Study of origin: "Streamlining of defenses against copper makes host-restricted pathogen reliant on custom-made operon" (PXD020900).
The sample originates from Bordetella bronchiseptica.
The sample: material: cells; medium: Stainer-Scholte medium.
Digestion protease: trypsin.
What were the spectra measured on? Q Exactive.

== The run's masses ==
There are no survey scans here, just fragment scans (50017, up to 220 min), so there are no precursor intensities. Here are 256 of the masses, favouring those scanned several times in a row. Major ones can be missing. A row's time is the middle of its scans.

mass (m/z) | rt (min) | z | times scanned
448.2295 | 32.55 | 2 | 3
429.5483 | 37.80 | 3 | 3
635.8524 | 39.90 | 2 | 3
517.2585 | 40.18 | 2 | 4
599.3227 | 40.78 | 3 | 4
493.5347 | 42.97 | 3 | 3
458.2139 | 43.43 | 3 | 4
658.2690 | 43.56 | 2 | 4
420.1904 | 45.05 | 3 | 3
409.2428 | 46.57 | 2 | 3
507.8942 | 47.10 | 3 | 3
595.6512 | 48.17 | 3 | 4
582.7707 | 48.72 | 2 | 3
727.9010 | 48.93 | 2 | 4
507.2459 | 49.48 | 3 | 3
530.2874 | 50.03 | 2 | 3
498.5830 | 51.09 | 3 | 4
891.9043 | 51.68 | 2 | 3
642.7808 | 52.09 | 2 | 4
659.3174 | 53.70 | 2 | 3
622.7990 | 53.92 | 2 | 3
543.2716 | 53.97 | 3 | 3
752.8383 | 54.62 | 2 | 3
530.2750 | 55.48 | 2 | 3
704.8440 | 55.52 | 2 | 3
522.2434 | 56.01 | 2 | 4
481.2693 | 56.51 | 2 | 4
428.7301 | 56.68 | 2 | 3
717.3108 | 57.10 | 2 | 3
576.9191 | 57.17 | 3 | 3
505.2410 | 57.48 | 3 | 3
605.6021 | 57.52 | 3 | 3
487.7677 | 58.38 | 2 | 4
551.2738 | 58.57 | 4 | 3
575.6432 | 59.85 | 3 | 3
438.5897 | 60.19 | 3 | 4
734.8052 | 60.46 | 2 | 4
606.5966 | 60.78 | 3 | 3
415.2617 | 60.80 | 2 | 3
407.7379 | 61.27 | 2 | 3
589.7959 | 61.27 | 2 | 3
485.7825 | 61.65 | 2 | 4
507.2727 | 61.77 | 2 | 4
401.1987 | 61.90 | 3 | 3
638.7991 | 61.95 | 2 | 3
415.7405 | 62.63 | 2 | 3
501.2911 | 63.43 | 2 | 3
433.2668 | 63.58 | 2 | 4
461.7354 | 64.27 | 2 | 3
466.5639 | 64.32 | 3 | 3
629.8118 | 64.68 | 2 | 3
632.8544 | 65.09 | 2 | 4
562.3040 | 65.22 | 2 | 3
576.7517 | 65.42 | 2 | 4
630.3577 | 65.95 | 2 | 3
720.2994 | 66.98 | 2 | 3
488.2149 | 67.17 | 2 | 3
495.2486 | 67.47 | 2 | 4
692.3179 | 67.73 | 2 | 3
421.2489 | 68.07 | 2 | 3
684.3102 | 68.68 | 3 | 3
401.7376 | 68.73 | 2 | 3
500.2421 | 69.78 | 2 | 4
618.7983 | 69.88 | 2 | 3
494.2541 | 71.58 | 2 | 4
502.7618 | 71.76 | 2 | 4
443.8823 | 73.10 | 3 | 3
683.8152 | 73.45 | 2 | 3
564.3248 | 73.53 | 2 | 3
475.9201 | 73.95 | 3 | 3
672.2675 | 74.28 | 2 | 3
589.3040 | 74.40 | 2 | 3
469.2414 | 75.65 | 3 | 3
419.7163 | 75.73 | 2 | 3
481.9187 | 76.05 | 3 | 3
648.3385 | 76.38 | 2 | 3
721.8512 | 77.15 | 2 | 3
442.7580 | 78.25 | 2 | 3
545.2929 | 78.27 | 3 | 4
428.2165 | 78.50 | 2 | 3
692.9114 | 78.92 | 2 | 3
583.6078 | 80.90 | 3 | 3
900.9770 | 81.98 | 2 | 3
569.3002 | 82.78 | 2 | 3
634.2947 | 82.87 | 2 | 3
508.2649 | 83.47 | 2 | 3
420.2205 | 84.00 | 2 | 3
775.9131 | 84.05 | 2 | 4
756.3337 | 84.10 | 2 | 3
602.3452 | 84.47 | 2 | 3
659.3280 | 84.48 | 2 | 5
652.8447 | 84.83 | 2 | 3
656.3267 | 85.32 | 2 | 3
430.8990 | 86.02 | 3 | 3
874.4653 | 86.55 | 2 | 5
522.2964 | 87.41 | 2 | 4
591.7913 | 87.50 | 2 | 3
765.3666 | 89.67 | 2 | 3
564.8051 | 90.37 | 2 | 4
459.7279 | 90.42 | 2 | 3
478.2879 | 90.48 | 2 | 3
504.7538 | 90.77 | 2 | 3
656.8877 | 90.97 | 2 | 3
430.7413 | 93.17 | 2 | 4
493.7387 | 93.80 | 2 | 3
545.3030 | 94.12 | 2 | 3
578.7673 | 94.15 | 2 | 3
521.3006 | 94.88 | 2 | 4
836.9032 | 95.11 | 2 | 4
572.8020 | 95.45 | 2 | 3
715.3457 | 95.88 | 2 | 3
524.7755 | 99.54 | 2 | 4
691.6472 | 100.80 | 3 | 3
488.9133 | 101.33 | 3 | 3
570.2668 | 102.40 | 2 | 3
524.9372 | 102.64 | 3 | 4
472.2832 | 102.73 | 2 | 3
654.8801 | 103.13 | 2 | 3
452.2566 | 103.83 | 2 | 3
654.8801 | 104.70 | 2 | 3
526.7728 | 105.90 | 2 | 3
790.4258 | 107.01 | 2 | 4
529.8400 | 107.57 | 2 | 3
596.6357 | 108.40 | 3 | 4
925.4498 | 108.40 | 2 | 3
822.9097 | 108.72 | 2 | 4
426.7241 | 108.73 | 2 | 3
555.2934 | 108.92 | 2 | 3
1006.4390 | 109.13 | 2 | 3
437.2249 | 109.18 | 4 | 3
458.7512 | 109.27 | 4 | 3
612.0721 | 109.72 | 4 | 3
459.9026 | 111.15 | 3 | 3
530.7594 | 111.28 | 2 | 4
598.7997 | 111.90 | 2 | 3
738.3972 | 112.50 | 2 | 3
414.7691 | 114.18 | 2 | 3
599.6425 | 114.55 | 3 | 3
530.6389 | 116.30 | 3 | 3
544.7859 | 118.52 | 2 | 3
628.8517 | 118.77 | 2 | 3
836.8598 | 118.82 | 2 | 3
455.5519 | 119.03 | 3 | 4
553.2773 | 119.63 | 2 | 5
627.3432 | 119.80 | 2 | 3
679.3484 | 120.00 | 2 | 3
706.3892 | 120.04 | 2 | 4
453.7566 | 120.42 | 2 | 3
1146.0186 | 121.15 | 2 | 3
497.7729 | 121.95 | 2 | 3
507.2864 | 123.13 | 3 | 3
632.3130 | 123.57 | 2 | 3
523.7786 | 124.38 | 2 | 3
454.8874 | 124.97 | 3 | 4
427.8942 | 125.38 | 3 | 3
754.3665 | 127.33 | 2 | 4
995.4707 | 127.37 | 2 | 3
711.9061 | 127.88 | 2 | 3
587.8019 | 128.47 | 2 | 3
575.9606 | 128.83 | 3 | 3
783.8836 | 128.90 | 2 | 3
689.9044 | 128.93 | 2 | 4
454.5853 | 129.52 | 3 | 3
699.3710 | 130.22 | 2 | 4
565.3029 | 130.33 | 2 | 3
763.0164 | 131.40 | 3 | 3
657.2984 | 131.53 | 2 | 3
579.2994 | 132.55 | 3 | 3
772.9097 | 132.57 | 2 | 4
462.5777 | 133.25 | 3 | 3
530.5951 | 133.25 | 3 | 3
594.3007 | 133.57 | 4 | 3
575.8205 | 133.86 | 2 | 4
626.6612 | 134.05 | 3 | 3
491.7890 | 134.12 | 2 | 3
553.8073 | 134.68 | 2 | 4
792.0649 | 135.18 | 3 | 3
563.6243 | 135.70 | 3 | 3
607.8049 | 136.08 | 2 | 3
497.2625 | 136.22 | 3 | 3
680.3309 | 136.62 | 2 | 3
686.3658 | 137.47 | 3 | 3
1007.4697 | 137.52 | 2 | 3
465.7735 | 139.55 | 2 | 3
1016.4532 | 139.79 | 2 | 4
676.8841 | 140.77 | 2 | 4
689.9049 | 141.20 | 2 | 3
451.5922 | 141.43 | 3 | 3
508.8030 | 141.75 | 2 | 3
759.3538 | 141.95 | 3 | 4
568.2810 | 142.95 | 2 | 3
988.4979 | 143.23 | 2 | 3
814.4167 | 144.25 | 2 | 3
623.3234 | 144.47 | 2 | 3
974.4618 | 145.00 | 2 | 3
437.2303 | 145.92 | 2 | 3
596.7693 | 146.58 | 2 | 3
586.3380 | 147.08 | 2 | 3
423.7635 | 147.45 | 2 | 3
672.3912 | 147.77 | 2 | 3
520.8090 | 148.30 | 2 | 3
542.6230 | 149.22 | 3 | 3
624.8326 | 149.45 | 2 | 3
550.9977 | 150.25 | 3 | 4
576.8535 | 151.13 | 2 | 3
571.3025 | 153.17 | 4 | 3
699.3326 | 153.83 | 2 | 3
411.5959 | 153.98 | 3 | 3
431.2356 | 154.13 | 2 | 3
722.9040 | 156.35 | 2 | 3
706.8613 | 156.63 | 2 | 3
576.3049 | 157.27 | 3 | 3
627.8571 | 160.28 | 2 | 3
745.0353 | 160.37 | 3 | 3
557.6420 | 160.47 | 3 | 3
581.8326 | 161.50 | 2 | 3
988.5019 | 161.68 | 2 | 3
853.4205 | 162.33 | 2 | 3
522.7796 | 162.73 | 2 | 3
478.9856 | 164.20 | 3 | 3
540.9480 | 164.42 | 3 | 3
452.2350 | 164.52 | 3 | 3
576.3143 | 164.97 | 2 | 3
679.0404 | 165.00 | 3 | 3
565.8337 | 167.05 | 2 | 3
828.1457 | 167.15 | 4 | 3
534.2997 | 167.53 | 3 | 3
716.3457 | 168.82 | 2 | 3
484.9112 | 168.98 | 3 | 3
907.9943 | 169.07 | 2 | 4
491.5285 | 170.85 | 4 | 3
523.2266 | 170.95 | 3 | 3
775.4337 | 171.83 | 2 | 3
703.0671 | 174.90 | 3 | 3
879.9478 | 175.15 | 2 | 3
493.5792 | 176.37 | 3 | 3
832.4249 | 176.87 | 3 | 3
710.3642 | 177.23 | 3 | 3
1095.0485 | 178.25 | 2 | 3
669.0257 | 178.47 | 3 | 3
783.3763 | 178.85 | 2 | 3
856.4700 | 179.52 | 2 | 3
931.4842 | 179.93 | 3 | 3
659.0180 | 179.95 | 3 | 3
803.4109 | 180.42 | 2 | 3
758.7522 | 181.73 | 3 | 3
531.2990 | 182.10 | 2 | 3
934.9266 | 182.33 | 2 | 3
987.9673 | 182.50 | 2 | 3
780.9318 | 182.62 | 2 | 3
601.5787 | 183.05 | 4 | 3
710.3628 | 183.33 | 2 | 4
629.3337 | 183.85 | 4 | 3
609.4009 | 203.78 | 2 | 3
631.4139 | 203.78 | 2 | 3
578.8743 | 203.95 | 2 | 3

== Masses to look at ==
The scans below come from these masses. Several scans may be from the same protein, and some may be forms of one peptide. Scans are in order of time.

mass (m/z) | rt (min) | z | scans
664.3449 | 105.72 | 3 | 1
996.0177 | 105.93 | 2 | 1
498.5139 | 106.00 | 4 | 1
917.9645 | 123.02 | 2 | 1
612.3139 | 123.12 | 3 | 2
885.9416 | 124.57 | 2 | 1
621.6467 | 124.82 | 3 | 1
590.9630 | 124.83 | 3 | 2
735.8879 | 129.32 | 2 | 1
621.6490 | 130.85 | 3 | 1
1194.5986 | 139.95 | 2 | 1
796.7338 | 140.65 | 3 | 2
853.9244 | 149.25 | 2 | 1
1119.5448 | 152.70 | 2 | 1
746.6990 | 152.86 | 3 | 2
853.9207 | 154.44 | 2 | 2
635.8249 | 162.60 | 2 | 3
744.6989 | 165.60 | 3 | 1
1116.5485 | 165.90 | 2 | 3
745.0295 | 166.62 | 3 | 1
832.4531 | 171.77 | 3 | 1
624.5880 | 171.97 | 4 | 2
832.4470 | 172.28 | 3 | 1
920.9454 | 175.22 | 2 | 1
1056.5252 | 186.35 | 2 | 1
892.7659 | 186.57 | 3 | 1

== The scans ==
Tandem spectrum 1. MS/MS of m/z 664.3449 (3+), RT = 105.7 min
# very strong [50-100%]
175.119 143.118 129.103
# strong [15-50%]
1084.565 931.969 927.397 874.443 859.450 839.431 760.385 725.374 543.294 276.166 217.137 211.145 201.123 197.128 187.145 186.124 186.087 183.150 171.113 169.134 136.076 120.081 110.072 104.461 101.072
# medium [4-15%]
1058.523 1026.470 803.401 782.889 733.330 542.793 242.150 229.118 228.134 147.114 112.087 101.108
Fragment assignments:
* 175.119 = y1
* 725.374 = y13^2
* 120.081 = imm F
* 931.969 = y17^2
* 186.124 = b2
* 101.072 = imm Q
* 839.431 = y15^2
* 1058.523 = y9-NH3
* 101.108 = a1
* 112.087 = imm R-NH3
* 782.889 = y14^2
* 228.134 = int. GVA
Top hit: KGQLDGVAFSGTEQELRR (0.90)

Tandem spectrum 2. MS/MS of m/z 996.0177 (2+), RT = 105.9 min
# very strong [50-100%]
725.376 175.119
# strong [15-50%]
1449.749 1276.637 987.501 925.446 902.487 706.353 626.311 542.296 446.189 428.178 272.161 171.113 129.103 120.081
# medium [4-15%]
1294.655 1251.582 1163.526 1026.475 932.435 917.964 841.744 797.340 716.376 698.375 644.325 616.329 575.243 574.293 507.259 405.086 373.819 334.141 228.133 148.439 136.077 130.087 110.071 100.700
Fragment assignments:
* 175.119 = y1
* 725.376 = y13^2
* 542.296 = b5
* 987.501 = parent-NH3^2
* 120.081 = imm F
* 1276.637 = y11-NH3
* 1449.749 = y13
* 171.113 = int. VA
* 228.133 = int. GVA
* 716.376 = y13-H2O^2
* 698.375 = b7
Top hit: KGQLDGVAFSGTEQELRR (0.60)

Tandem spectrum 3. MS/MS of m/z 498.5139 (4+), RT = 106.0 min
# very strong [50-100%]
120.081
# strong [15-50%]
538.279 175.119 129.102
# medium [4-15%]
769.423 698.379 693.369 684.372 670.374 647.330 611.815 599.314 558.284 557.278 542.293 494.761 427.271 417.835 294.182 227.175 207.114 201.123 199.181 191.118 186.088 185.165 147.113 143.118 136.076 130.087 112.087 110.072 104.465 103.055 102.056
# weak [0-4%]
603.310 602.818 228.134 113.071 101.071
Fragment assignments:
* 120.081 = imm F
* 175.119 = y1
* 538.279 = y9^2
* 599.314 = b6
* 611.815 = y10^2
* 769.423 = b8
* 494.761 = y8^2
* 698.379 = b7
* 647.330 = y11^2
* 112.087 = imm R-NH3
* 427.271 = b4
* 542.293 = b5
* 186.088 = int. GQ
* 102.056 = imm E
* 684.372 = y5-NH3
* 101.071 = imm Q
* 228.134 = int. GVA
Top hit: KGQLDGVAFSGTEQELRR (0.90)

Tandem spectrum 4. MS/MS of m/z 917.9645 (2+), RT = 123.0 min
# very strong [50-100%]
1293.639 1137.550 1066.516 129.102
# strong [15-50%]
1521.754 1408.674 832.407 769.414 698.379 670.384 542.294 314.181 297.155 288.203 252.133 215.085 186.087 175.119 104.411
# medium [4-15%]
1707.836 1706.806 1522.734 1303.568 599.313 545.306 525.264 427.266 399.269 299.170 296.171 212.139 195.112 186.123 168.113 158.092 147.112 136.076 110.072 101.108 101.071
Compared with scan 3, the neutral mass is about 156.11 Da lighter. The peaks in common include that scan's b4, b5, b6, b7, b8 and y1.
Fragment assignments:
* 1137.550 = y10
* 1293.639 = y12
* 1066.516 = y9
* 542.294 = b5
* 1408.674 = y13
* 175.119 = y1
* 288.203 = y2
* 186.087 = int. GQ
* 1521.754 = y14
* 698.379 = b7
* 297.155 = b3-NH3
* 314.181 = b3
* 832.407 = y7
* 670.384 = a7
* 769.414 = b8
* 427.266 = b4
* 545.306 = y4
* 399.269 = a4
* 186.123 = b2
* 101.071 = imm Q
* 158.092 = y1-NH3
* 101.108 = a1
* 168.113 = b2-H2O
* 299.170 = int. GQL
* 599.313 = b6
* 296.171 = b3-H2O
* 525.264 = b5-NH3
Top hit: KGQLDGVAFSGTEQELR (0.99)

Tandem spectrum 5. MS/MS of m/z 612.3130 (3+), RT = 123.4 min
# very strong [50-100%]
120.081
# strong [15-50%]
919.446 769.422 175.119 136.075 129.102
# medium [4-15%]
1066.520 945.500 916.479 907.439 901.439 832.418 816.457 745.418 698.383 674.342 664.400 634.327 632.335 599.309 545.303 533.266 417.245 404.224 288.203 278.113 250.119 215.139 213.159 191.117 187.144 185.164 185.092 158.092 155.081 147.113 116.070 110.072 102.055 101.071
Same neutral mass as scan 4, in a different charge state and at about the same time. Recurring here: scan 4's b6, b7, b8, y1, y2, y4, y7 and y9.
Fragment assignments:
* 120.081 = imm F
* 175.119 = y1
* 769.422 = b8
* 919.446 = y8
* 832.418 = y7
* 698.383 = b7
* 545.303 = y4
* 674.342 = y5
* 288.203 = y2
* 599.309 = b6
* 102.055 = imm E
* 101.071 = imm Q
* 916.479 = b9
* 158.092 = y1-NH3
* 901.439 = y8-H2O
* 1066.520 = y9
* 417.245 = y3
Top hit: KGQLDGVAFSGTEQELR (0.99)

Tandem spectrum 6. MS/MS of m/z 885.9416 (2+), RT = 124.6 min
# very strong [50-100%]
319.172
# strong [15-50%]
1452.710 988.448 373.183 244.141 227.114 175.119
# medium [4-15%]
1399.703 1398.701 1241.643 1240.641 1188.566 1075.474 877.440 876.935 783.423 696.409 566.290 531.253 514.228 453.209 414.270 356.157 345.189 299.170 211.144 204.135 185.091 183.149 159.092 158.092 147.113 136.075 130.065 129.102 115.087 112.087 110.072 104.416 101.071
Fragment assignments:
* 319.172 = y3
* 1452.710 = b13
* 227.114 = b2-NH3
* 175.119 = y1
* 373.183 = b3
* 244.141 = b2
* 988.448 = y9
* 1075.474 = y10
* 345.189 = a3
* 183.149 = int. PI-CO
* 1399.703 = y13 isotope
* 211.144 = int. PI
* 1398.701 = y13
* 514.228 = y5-NH3
* 158.092 = y1-NH3
* 531.253 = y5
* 453.209 = b4-NH3
* 696.409 = b6
* 356.157 = b3-NH3
* 877.440 = parent-H2O^2 isotope
* 1188.566 = y11
* 185.091 = int. SP
* 159.092 = imm W
* 112.087 = imm R-NH3
* 566.290 = b5-NH3
* 876.935 = parent-H2O^2
* 1241.643 = b11 isotope
* 1240.641 = b11
Top hit: SREPIISPSWSPDGSR (0.99)

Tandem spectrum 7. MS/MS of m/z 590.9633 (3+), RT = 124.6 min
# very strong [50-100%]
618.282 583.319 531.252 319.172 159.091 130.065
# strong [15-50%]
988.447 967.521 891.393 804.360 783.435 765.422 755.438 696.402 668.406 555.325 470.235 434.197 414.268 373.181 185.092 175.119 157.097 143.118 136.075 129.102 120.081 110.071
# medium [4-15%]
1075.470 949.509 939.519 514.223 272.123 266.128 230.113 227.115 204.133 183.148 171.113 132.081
The same neutral mass as scan 6, at another charge and at about the same time. Shared peaks include scan 6's b3, b6, y1, y3, y5, y9 and y10.
Fragment assignments:
* 531.252 = y5
* 319.172 = y3
* 159.091 = imm W
* 583.319 = b5
* 618.282 = y6
* 783.435 = b7
* 696.402 = b6
* 891.393 = y8
* 804.360 = y7
* 185.092 = int. SP
* 157.097 = int. SP-CO
* 555.325 = a5
* 988.447 = y9
* 668.406 = a6
* 175.119 = y1
* 765.422 = b7-H2O
* 755.438 = a7
* 373.181 = b3
* 967.521 = b9
* 470.235 = b4
* 434.197 = y4
* 227.115 = b2-NH3
* 949.509 = b9-H2O
* 1075.470 = y10
* 514.223 = y5-NH3
* 266.128 = y5^2
* 939.519 = a9
* 272.123 = int. SPS
Top hit: SREPIISPSWSPDGSR (0.99)

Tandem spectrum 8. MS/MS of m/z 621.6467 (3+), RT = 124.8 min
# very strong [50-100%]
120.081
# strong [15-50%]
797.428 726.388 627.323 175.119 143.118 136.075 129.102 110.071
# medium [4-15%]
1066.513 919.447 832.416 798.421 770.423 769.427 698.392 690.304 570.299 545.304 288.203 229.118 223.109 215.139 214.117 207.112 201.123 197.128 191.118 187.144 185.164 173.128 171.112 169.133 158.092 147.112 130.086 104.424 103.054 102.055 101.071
Fragment assignments: no assignments
Top hit: unidentified

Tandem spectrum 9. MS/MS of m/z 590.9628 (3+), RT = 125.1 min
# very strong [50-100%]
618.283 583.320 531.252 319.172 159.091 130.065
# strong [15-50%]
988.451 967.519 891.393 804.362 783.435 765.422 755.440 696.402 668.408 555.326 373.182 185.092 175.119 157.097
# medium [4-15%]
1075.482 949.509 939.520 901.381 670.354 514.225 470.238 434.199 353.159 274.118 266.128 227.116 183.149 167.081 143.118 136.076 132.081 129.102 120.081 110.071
The same precursor as scan 7. Shared peaks include that scan's y4, y5, y5^2, y6, y7, y8, y9 and y10.
Fragment assignments:
* 159.091 = imm W
* 319.172 = y3
* 531.252 = y5
* 618.283 = y6
* 583.320 = b5
* 185.092 = int. SP
* 783.435 = b7
* 804.362 = y7
* 696.402 = b6
* 157.097 = int. SP-CO
* 891.393 = y8
* 668.408 = a6
* 555.326 = a5
* 988.451 = y9
* 175.119 = y1
* 765.422 = b7-H2O
* 373.182 = b3
* 755.440 = a7
* 967.519 = b9
* 949.509 = b9-H2O
* 434.199 = y4
* 470.238 = b4
* 1075.482 = y10
* 227.116 = b2-NH3
* 514.225 = y5-NH3
* 939.520 = a9
* 274.118 = int. SW
* 167.081 = int. SP-H2O
* 266.128 = y5^2
Top hit: SREPIISPSWSPDGSR (0.99)

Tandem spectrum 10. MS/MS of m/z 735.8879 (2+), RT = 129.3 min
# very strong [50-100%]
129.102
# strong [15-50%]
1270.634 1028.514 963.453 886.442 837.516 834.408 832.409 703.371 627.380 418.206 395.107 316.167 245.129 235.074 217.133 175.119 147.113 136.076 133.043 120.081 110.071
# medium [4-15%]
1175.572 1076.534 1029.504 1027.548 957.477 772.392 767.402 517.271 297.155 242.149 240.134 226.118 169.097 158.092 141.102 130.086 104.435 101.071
Fragment assignments:
* 120.081 = imm F
* 175.119 = y1
* 703.371 = b7
* 1270.634 = y12
* 136.076 = imm Y
* 158.092 = y1-NH3
* 1027.548 = y9
* 767.402 = y7
* 240.134 = b3-NH3
Top hit: AKGADFLAYGSITR picked at isotope +1 (0.65)

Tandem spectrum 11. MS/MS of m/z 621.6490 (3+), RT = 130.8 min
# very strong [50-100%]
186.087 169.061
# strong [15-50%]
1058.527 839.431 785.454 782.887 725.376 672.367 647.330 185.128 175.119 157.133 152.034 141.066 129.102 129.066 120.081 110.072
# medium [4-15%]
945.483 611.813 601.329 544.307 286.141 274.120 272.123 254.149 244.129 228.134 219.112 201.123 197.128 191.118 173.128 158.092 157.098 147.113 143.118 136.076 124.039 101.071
Against scan 1, this peptide measures about 128.09 Da lighter. Recurring here: that scan's y1, y13^2, y14^2 and y15^2.
Fragment assignments:
* 186.087 = b2
* 169.061 = b2-NH3
* 725.376 = y13^2
* 175.119 = y1
* 120.081 = imm F
* 647.330 = y11^2
* 782.887 = y14^2
* 839.431 = y15^2
* 129.102 = int. GV-CO
* 1058.527 = y9-NH3
* 272.123 = int. DGV
* 228.134 = int. GVA
* 157.098 = int. GV
* 611.813 = y10^2
* 158.092 = a2
* 286.141 = int. LDG
* 191.118 = int. AF-CO
* 219.112 = int. AF
* 101.071 = imm Q
Top hit: GQLDGVAFSGTEQELRR (0.90)

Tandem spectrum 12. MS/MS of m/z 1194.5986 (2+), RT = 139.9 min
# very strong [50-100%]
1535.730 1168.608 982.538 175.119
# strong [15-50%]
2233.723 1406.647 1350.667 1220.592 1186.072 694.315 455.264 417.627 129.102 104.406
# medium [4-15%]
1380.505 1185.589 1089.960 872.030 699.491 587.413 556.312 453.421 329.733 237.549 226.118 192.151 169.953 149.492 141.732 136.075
Fragment assignments:
* 982.538 = y9
* 175.119 = y1
* 1168.608 = y11
* 1220.592 = b11
* 1406.647 = b13
* 1186.072 = parent-NH3^2
* 694.315 = b6
* 1185.589 = parent-H2O^2
* 136.075 = imm Y
* 226.118 = int. PQ
Top hit: RGSTYELQVADADGQNPQVALR (0.60)

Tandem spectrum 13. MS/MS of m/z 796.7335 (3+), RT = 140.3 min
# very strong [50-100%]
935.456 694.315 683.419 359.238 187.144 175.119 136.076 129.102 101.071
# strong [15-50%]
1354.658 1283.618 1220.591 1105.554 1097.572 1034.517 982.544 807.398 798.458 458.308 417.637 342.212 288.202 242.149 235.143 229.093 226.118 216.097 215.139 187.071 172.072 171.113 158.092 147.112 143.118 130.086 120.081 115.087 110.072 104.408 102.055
Fragment assignments:
* 694.315 = b6
* 683.419 = y6
* 175.119 = y1
* 935.456 = b8
* 136.076 = imm Y
* 359.238 = y3
* 101.071 = imm Q
* 807.398 = b7
* 982.544 = y9
* 187.071 = int. AD
* 1097.572 = y10
* 1034.517 = b9
* 1220.591 = b11
* 226.118 = int. PQ
* 1283.618 = y12
* 458.308 = y4
* 242.149 = int. LQ
* 1354.658 = y13
* 102.055 = imm E
* 342.212 = y6^2
* 288.202 = y2
* 158.092 = y1-NH3
* 171.113 = int. VA
* 1105.554 = b10
* 143.118 = int. VA-CO
Top hit: RGSTYELQVADADGQNPQVALR (0.99)

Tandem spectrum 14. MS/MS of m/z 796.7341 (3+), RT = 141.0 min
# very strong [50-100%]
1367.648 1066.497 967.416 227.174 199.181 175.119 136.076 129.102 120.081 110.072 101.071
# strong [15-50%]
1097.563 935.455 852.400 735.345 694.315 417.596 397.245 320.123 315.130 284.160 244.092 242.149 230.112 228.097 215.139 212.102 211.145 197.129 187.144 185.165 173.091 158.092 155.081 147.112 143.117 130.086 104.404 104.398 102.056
The same precursor as scan 13. The peaks in common include that scan's b6, b8, y1 and y10.
Fragment assignments:
* 175.119 = y1
* 136.076 = imm Y
* 101.071 = imm Q
* 694.315 = b6
* 935.455 = b8
* 1097.563 = y10
* 158.092 = y1-NH3
* 102.056 = imm E
Top hit: RGSTYELQVADADGQNPQVALR (0.60)

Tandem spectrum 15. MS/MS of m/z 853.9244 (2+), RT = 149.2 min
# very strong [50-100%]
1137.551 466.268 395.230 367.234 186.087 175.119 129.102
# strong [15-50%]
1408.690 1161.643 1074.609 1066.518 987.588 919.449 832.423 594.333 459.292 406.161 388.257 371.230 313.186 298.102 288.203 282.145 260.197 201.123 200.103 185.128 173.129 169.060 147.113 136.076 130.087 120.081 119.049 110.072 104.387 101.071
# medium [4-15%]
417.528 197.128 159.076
Relative to scan 4, this peptide measures about 128.08 Da lighter. Recurring here: scan 4's y1, y2, y7, y9 and y10.
Fragment assignments:
* 175.119 = y1
* 186.087 = b2
* 1137.551 = y10
* 120.081 = imm F
* 919.449 = y8
* 101.071 = imm Q
* 1066.518 = y9
* 169.060 = b2-NH3
* 832.423 = y7
* 282.145 = b3-NH3
* 288.203 = y2
Top hit: GQLDGVAFSGTEQELR (0.99)

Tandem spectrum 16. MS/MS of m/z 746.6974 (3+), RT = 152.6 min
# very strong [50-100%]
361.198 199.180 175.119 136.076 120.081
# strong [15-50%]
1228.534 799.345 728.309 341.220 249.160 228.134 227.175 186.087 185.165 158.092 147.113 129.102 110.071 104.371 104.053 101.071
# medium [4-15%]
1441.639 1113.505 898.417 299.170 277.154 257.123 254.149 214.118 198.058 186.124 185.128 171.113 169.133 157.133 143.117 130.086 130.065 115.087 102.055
Fragment assignments:
* 199.180 = a2
* 361.198 = y2
* 175.119 = y1
* 186.087 = int. NA
* 110.071 = imm H
* 227.175 = b2
* 158.092 = y1-NH3
* 799.345 = y6
* 341.220 = b3
* 728.309 = y5
* 1228.534 = y10
* 228.134 = int. IN
* 101.071 = imm Q
* 1113.505 = y9
* 257.123 = int. NAA
* 186.124 = int. NV-CO
* 143.117 = int. GL-CO
* 299.170 = int. INA
* 898.417 = y7
* 171.113 = int. GL
* 1441.639 = y12
* 214.118 = int. NV
Top hit: LINAAGSGLNVDSQVAHDDWR (0.90)

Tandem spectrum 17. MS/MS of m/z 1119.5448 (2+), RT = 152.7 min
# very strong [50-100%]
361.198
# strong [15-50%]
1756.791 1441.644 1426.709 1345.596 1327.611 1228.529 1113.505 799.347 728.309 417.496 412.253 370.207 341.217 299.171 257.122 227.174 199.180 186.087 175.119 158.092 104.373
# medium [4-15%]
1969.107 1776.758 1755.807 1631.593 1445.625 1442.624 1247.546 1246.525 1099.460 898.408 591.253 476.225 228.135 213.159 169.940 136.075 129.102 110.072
The same neutral mass as scan 16, at another charge and at about the same time. Recurring here: scan 16's y1, y2, y5, y6, y7, y9, y10 and y12.
Fragment assignments:
* 361.198 = y2
* 175.119 = y1
* 799.347 = y6
* 728.309 = y5
* 341.217 = b3
* 1228.529 = y10
* 1113.505 = y9
* 199.180 = a2
* 1441.644 = y12
* 370.207 = int. INAA
* 186.087 = int. NA
* 257.122 = int. NAA
* 227.174 = b2
* 412.253 = b4
* 1327.611 = y11
* 158.092 = y1-NH3
* 299.171 = int. INA
* 110.072 = imm H
* 591.253 = y4
* 476.225 = y3
* 898.408 = y7
* 1755.807 = y16
* 228.135 = int. IN
Top hit: LINAAGSGLNVDSQVAHDDWR (0.99)

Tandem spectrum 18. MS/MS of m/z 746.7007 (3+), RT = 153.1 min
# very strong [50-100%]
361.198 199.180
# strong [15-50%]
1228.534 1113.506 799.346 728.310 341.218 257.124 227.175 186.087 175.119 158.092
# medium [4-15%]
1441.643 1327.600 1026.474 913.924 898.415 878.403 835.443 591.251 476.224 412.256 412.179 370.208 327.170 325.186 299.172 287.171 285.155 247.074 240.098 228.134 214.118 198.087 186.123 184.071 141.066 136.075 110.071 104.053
Same neutral mass as scan 17, at another charge and at about the same time. The peaks in common include scan 17's y4, y5, y6, y7, y9, y10, y11 and y12.
Fragment assignments:
* 361.198 = y2
* 199.180 = a2
* 799.346 = y6
* 227.175 = b2
* 186.087 = int. NA
* 1228.534 = y10
* 341.218 = b3
* 158.092 = y1-NH3
* 728.310 = y5
* 257.124 = int. NAA
* 1113.506 = y9
* 175.119 = y1
* 228.134 = int. IN
* 898.415 = y7
* 476.224 = y3
* 1441.643 = y12
* 591.251 = y4
* 299.172 = int. INA
* 1327.600 = y11
* 110.071 = imm H
* 370.208 = int. INAA
* 412.256 = b4
* 186.123 = int. NV-CO
* 1026.474 = y8
* 285.155 = int. GLN
* 878.403 = y16^2
* 913.924 = y17^2
* 214.118 = int. NV
Top hit: LINAAGSGLNVDSQVAHDDWR (0.99)

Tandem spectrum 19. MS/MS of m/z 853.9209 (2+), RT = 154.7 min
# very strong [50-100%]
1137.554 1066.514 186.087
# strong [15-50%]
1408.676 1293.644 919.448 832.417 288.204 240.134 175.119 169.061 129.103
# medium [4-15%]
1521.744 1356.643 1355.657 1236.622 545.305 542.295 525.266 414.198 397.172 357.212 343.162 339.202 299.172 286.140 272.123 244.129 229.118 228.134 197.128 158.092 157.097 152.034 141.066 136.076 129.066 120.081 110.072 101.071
Same precursor as scan 15, but 5 min later. Shared peaks include scan 15's b2, y1, y2, y7, y8, y9 and y10.
Fragment assignments:
* 1137.554 = y10
* 186.087 = b2
* 1066.514 = y9
* 919.448 = y8
* 175.119 = y1
* 832.417 = y7
* 169.061 = b2-NH3
* 1293.644 = y12
* 1408.676 = y13
* 129.103 = int. GV-CO
* 288.204 = y2
* 120.081 = imm F
* 397.172 = b4-NH3
* 286.140 = int. LDG
* 545.305 = y4
* 101.071 = imm Q
* 299.172 = b3
* 272.123 = int. DGV
* 1236.622 = y11
* 1521.744 = y14
* 157.097 = int. GV
* 228.134 = int. GVA
* 229.118 = int. LD
* 343.162 = int. DGVA
* 158.092 = a2
* 414.198 = b4
Top hit: GQLDGVAFSGTEQELR (0.99)

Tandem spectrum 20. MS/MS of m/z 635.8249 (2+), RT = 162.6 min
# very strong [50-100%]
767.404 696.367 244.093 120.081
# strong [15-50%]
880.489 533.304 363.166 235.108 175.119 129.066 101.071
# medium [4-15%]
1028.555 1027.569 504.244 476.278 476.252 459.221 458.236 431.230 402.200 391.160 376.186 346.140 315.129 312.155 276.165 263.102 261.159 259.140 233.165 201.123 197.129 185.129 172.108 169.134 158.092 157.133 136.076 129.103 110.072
Fragment assignments:
* 767.404 = y7
* 244.093 = b3
* 120.081 = imm F
* 696.367 = y6
* 533.304 = y5
* 880.489 = y8
* 129.066 = b2
* 175.119 = y1
* 235.108 = int. AY
* 363.166 = a4
* 101.071 = a2
* 233.165 = int. FL-CO
* 263.102 = int. DF
* 259.140 = y2-NH3
* 136.076 = imm Y
* 261.159 = int. FL
* 391.160 = b4
* 201.123 = int. SI
* 276.165 = y2
* 185.129 = int. LA
* 376.186 = int. DFL
* 157.133 = int. LA-CO
* 504.244 = b5
* 476.252 = a5
* 476.278 = y4
* 158.092 = y1-NH3
Top hit: GADFLAYGSITR (0.99)

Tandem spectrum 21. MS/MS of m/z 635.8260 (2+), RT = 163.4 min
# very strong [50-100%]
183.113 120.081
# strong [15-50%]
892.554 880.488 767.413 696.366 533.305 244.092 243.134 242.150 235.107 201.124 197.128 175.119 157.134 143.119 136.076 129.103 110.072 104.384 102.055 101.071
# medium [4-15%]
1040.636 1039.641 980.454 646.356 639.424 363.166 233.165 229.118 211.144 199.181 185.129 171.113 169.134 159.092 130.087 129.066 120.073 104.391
Same precursor as scan 20. Recurring here: scan 20's b2, b3, y1, y5, y6 and y8.
Fragment assignments:
* 120.081 = imm F
* 175.119 = y1
* 136.076 = imm Y
* 244.092 = b3
* 696.366 = y6
* 101.071 = a2
* 533.305 = y5
* 880.488 = y8
* 129.066 = b2
Top hit: GADFLAYGSITR (0.99)

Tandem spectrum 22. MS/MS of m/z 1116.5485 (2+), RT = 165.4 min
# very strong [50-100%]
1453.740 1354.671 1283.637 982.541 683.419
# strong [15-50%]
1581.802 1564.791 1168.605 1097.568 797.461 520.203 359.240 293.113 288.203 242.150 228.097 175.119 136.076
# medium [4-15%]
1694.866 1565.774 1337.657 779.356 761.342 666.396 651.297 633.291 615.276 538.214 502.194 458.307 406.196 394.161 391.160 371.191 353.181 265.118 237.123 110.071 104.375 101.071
Relative to scan 13, this peptide measures about 156.10 Da lighter. The peaks in common include that scan's y2, y3, y4, y6, y9, y10, y12 and y13. Shifted by that mass: scan 13's b6 to 538.214 (b5 here), b7 to 651.297 (b6 here), b8 to 779.356 (b7 here).
Fragment assignments:
* 1354.671 = y13
* 683.419 = y6
* 982.541 = y9
* 1453.740 = y14
* 1283.637 = y12
* 1168.605 = y11
* 359.240 = y3
* 175.119 = y1
* 136.076 = imm Y
* 1097.568 = y10
* 797.461 = y7
* 1581.802 = y15
* 293.113 = int. YE
* 228.097 = b3-H2O
* 288.203 = y2
* 242.150 = int. LQ
* 520.203 = b5-H2O
* 538.214 = b5
* 651.297 = b6
* 265.118 = int. TY
* 394.161 = int. TYE
* 458.307 = y4
* 391.160 = b4-H2O
* 633.291 = b6-H2O
* 779.356 = b7
* 101.071 = imm Q
* 237.123 = int. TY-CO
* 1694.866 = y16
* 371.191 = int. ELQ
* 353.181 = int. ELQ-H2O
* 666.396 = y6-NH3
* 406.196 = int. YEL
* 761.342 = b7-H2O
Top hit: GSTYELQVADADGQNPQVALR (0.99)

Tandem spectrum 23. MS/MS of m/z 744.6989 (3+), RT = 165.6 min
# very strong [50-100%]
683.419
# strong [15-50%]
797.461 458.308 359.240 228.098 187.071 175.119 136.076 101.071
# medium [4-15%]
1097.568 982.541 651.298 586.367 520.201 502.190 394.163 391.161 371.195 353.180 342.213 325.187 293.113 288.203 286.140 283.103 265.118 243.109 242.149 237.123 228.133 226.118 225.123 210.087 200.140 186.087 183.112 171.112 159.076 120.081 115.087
Same neutral mass as scan 22, in a different charge state and at about the same time. Recurring here: scan 22's y1, y2, y3, y4, y6, y7, y9 and y10.
Fragment assignments:
* 683.419 = y6
* 797.461 = y7
* 359.240 = y3
* 175.119 = y1
* 136.076 = imm Y
* 458.308 = y4
* 228.098 = b3-H2O
* 187.071 = int. AD
* 101.071 = imm Q
* 226.118 = int. PQ
* 293.113 = int. YE
* 242.149 = int. LQ
* 586.367 = y5
* 342.213 = y6^2
* 982.541 = y9
* 288.203 = y2
* 265.118 = int. TY
* 237.123 = int. TY-CO
* 325.187 = int. PQV
* 171.112 = int. VA
* 186.087 = int. GQ
* 1097.568 = y10
* 159.076 = int. AD-CO
* 228.133 = int. QV
* 200.140 = int. QV-CO
* 286.140 = int. VAD
* 391.161 = b4-H2O
* 371.195 = int. ELQ
* 520.201 = b5-H2O
* 243.109 = int. QN
* 353.180 = int. ELQ-H2O
* 394.163 = int. TYE
* 651.298 = b6
Top hit: GSTYELQVADADGQNPQVALR (0.99)

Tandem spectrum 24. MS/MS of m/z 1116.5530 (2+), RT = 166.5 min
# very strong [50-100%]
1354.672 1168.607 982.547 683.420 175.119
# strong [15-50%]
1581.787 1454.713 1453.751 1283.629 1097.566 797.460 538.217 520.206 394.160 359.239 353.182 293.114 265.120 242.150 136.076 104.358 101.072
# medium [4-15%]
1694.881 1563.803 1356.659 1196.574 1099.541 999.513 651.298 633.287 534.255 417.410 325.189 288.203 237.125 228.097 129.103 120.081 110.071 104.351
The same precursor as scan 22. Shared peaks include scan 22's y9, y10, y11, y12, y13, y14, y15 and y16.
Fragment assignments:
* 1354.672 = y13
* 982.547 = y9
* 683.420 = y6
* 175.119 = y1
* 1168.607 = y11
* 1097.566 = y10
* 1283.629 = y12
* 136.076 = imm Y
* 1453.751 = y14
* 359.239 = y3
* 293.114 = int. YE
* 242.150 = int. LQ
* 797.460 = y7
* 1581.787 = y15
* 101.072 = imm Q
* 394.160 = int. TYE
* 520.206 = b5-H2O
* 538.217 = b5
* 265.120 = int. TY
* 228.097 = b3-H2O
* 651.298 = b6
* 633.287 = b6-H2O
* 325.189 = int. PQV
* 237.125 = int. TY-CO
* 288.203 = y2
* 534.255 = int. YELQ
* 1694.881 = y16
* 1563.803 = y15-H2O
Top hit: GSTYELQVADADGQNPQVALR (0.99)

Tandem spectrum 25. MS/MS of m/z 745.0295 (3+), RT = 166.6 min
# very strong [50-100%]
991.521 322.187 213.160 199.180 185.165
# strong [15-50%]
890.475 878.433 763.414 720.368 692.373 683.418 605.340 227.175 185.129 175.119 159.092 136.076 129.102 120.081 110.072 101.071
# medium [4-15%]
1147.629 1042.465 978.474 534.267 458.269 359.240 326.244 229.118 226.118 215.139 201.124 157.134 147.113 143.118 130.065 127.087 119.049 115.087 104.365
Fragment assignments:
* 175.119 = y1
* 136.076 = imm Y
* 878.433 = b8
* 683.418 = y6
* 101.071 = imm Q
* 359.240 = y3
Top hit: GSTYELQVADADGQN[Deamidated]PQVALR (0.40); alternatively GSTYELQVADADGQ[Deamidated]NPQVALR (0.10)

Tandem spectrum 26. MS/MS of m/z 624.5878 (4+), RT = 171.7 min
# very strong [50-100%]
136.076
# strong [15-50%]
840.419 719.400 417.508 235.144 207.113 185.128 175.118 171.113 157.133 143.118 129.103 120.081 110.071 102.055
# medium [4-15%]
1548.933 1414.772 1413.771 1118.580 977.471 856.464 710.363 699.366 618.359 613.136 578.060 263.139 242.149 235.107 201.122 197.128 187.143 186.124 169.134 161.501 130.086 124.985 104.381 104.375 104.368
Fragment assignments:
* 136.076 = imm Y
* 120.081 = imm F
* 110.071 = imm H
* 157.133 = a2
* 207.113 = int. AY-CO
* 185.128 = b2
* 235.144 = int. YV-CO
* 102.055 = imm E
* 719.400 = y7
* 175.118 = y1
* 169.134 = int. PV-CO
* 1414.772 = y13 isotope
* 197.128 = int. PV
* 856.464 = y8
* 235.107 = int. AY
* 1413.771 = y13
* 1118.580 = y10
* 618.359 = y6
* 186.124 = int. GK
* 263.139 = int. YV
Top hit: LAYVSFESGKPVVYVHTLATSAR (0.90)

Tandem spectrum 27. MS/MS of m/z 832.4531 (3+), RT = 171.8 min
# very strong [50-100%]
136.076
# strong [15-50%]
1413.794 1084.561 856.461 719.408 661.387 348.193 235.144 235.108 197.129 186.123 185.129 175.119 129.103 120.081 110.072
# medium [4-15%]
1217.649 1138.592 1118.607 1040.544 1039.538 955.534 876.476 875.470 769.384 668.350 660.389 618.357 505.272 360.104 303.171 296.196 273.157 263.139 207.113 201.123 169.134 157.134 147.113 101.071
Same neutral mass as scan 26, in a different charge state and at about the same time. Recurring here: scan 26's b2, y1, y6, y7, y8 and y13.
Fragment assignments:
* 136.076 = imm Y
* 1413.794 = y13
* 348.193 = b3
* 856.461 = y8
* 175.119 = y1
* 185.129 = b2
* 110.072 = imm H
* 120.081 = imm F
* 719.408 = y7
* 235.144 = int. YV-CO
* 197.129 = int. PV
* 186.123 = int. GK
* 235.108 = int. AY
* 1118.607 = y10
* 157.134 = a2
* 207.113 = int. AY-CO
* 273.157 = int. SGK
* 618.357 = y6
* 263.139 = int. YV
* 169.134 = int. PV-CO
* 955.534 = y9
* 505.272 = y5
* 1217.649 = y11
* 296.196 = int. PVV
Top hit: LAYVSFESGKPVVYVHTLATSAR (0.90)

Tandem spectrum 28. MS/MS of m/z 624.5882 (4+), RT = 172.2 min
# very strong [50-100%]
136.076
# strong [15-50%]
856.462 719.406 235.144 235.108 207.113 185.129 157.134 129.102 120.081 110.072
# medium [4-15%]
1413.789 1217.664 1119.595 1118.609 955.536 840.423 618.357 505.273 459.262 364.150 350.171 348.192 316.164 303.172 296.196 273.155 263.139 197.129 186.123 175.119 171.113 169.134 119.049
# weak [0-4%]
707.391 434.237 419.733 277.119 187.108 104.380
Same precursor as scan 26. The peaks in common include that scan's b2, y1, y6, y7, y8 and y13.
Fragment assignments:
* 136.076 = imm Y
* 157.134 = a2
* 235.144 = int. YV-CO
* 207.113 = int. AY-CO
* 110.072 = imm H
* 235.108 = int. AY
* 719.406 = y7
* 185.129 = b2
* 856.462 = y8
* 120.081 = imm F
* 1413.789 = y13
* 618.357 = y6
* 263.139 = int. YV
* 186.123 = int. GK
* 505.273 = y5
* 175.119 = y1
* 197.129 = int. PV
* 296.196 = int. PVV
* 955.536 = y9
* 169.134 = int. PV-CO
* 273.155 = int. SGK
* 459.262 = int. PVVY
* 364.150 = int. SFE
* 1217.664 = y11
* 316.164 = y3-NH3
* 348.192 = b3
* 350.171 = int. YVS
* 707.391 = y13^2
* 434.237 = y4
* 277.119 = int. FE
* 187.108 = int. VS
* 419.733 = y8-H2O^2
Top hit: LAYVSFESGKPVVYVHTLATSAR (0.99)

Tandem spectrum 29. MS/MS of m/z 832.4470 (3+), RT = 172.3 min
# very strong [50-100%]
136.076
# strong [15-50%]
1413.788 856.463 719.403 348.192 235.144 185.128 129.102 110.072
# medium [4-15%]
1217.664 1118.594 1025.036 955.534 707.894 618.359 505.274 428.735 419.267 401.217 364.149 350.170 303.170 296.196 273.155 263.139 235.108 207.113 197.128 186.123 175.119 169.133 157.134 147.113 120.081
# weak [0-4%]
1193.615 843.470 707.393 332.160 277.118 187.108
The same neutral mass as scan 26, in a different charge state. The peaks in common include that scan's b2, y1, y6, y7, y8, y10 and y13.
Fragment assignments:
* 136.076 = imm Y
* 1413.788 = y13
* 348.192 = b3
* 856.463 = y8
* 185.128 = b2
* 719.403 = y7
* 110.072 = imm H
* 235.144 = int. YV-CO
* 186.123 = int. GK
* 235.108 = int. AY
* 1118.594 = y10
* 120.081 = imm F
* 618.359 = y6
* 207.113 = int. AY-CO
* 157.134 = a2
* 955.534 = y9
* 197.128 = int. PV
* 273.155 = int. SGK
* 505.274 = y5
* 263.139 = int. YV
* 175.119 = y1
* 1217.664 = y11
* 364.149 = int. SFE
* 428.735 = y8^2
* 169.133 = int. PV-CO
* 296.196 = int. PVV
* 1025.036 = y19^2
* 707.894 = y13^2 isotope
* 350.170 = int. YVS
* 707.393 = y13^2
* 277.118 = int. FE
* 843.470 = y16^2
* 332.160 = int. YVS-H2O
* 187.108 = int. VS
Top hit: LAYVSFESGKPVVYVHTLATSAR (0.99)

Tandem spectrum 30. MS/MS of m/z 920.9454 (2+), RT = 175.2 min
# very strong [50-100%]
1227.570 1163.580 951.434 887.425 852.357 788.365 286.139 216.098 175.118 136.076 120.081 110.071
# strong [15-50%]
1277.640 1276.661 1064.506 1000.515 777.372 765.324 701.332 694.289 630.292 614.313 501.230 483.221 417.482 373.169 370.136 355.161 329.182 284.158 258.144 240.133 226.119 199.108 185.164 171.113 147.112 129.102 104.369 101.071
Fragment assignments:
* 887.425 = y10-CH4SO
* 1163.580 = y12-CH4SO
* 788.365 = y9-CH4SO
* 175.118 = y1
* 852.357 = y9
* 1227.570 = y12
* 216.098 = int. SQ
* 136.076 = imm Y
* 951.434 = y10
* 286.139 = b3
* 1000.515 = y11-CH4SO
* 630.292 = y7-CH4SO
* 101.071 = imm Q
* 1064.506 = y11
* 501.230 = b5
* 258.144 = a3
* 614.313 = b6
* 701.332 = y8-CH4SO
* 694.289 = y7
* 1276.661 = y13-CH4SO
* 373.169 = b4
* 765.324 = y8
* 777.372 = b7
* 483.221 = b5-H2O
* 355.161 = b4-H2O
* 329.182 = int. LSQ
* 171.113 = int. GL
Top hit: DGLSQIYIVSAGGGSNM[Oxidation]R (0.99)

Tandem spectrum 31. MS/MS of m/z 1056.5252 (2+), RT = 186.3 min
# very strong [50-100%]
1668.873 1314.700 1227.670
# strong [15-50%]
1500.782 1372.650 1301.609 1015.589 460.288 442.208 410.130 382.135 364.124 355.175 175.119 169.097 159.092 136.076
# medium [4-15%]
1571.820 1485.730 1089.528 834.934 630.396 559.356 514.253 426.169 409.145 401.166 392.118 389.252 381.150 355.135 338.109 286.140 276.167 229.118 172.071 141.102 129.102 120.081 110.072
Fragment assignments:
* 1227.670 = y12
* 1314.700 = y13
* 1668.873 = y16
* 1015.589 = y10
* 159.092 = imm W
* 169.097 = int. AP
* 175.119 = y1
* 1500.782 = y14
* 460.288 = y4
* 442.208 = int. PAWS
* 355.175 = int. PAW
* 630.396 = y6
* 559.356 = y5
* 426.169 = b5-H2O
* 141.102 = int. AP-CO
* 172.071 = b2
* 1571.820 = y15
* 355.135 = b4-H2O
* 276.167 = y2
* 834.934 = y16^2
* 389.252 = y3
Top hit: GNNSAPAWSPDGSQLAVALTR (0.99)

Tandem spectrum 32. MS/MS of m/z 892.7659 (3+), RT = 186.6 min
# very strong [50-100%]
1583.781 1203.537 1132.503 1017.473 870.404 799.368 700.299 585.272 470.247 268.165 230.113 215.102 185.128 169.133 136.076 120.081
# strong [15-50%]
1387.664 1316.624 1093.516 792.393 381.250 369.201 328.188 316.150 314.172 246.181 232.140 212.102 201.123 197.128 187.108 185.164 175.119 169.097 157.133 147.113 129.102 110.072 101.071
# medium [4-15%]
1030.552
Fragment assignments:
* 1203.537 = y11
* 1583.781 = y15
* 470.247 = y4
* 268.165 = int. PVA
* 1017.473 = y9
* 585.272 = y5
* 1132.503 = y10
* 136.076 = imm Y
* 870.404 = y8
* 120.081 = imm F
* 230.113 = int. TQ
* 215.102 = b2
* 799.368 = y7
* 700.299 = y6
* 169.133 = int. PV-CO
* 185.128 = int. AI
* 197.128 = int. PV
* 201.123 = int. IS
* 157.133 = int. AI-CO
* 1316.624 = y12
* 1387.664 = y13
* 110.072 = imm H
* 187.108 = a2
* 212.102 = int. TQ-H2O
* 328.188 = b3
* 175.119 = y1
* 232.140 = y2
* 792.393 = y15^2
* 381.250 = int. PVAI
* 101.071 = imm Q
* 369.201 = y3
* 316.150 = int. DIS
* 1093.516 = b11
Top hit: VDISGTGATQYPVAIADFAVDDTHGR (0.99)

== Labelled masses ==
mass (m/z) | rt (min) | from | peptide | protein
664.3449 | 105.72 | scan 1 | KGQLDGVAFSGTEQELRR | tolB
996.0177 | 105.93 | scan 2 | KGQLDGVAFSGTEQELRR (uncertain) | tolB, if the peptide is right
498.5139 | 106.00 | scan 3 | KGQLDGVAFSGTEQELRR | tolB
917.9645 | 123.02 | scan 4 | KGQLDGVAFSGTEQELR | tolB
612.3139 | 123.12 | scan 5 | KGQLDGVAFSGTEQELR | tolB
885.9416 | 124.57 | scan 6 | SREPIISPSWSPDGSR | tolB
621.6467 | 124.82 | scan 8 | unassigned | -
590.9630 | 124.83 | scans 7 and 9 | SREPIISPSWSPDGSR | tolB
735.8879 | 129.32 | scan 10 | AKGADFLAYGSITR picked at isotope +1 (uncertain) | tolB, if the peptide is right
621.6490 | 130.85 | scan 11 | GQLDGVAFSGTEQELRR | tolB
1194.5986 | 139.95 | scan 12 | RGSTYELQVADADGQNPQVALR (uncertain) | tolB, if the peptide is right
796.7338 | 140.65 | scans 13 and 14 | RGSTYELQVADADGQNPQVALR | tolB
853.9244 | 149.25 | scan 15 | GQLDGVAFSGTEQELR | tolB
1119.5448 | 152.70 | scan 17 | LINAAGSGLNVDSQVAHDDWR | tolB
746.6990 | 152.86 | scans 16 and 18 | LINAAGSGLNVDSQVAHDDWR | tolB
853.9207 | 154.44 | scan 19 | GQLDGVAFSGTEQELR | tolB
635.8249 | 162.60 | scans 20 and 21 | GADFLAYGSITR | tolB
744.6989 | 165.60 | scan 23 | GSTYELQVADADGQNPQVALR | tolB
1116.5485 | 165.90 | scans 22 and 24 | GSTYELQVADADGQNPQVALR | tolB
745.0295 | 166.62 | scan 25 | GSTYELQVADADGQN[Deamidated]PQVALR (only a guess) | tolB, if the peptide is right
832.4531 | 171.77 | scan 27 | LAYVSFESGKPVVYVHTLATSAR | tolB
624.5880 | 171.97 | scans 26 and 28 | LAYVSFESGKPVVYVHTLATSAR | tolB
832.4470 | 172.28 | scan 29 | LAYVSFESGKPVVYVHTLATSAR | tolB
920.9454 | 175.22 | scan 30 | DGLSQIYIVSAGGGSNM[Oxidation]R | tolB
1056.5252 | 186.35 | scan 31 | GNNSAPAWSPDGSQLAVALTR | tolB
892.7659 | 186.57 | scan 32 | VDISGTGATQYPVAIADFAVDDTHGR | tolB

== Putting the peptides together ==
- Scans 1, 3, 4, 5, 6, 7, 9, 11, 13, 15, 16, 17, 18, 19, 20, 21, 22, 23, 24, 26, 27, 28, 29, 30, 31 and 32: 13 peptides of Tol-Pal system protein TolB (tolB, Q7WFN4). These scans cover residues 43-68, 86-106, 109-120, 138-155, 185-245 and 253-291 of its 441 residues. Scans 2, 10, 12, 14 and 25 may belong here too.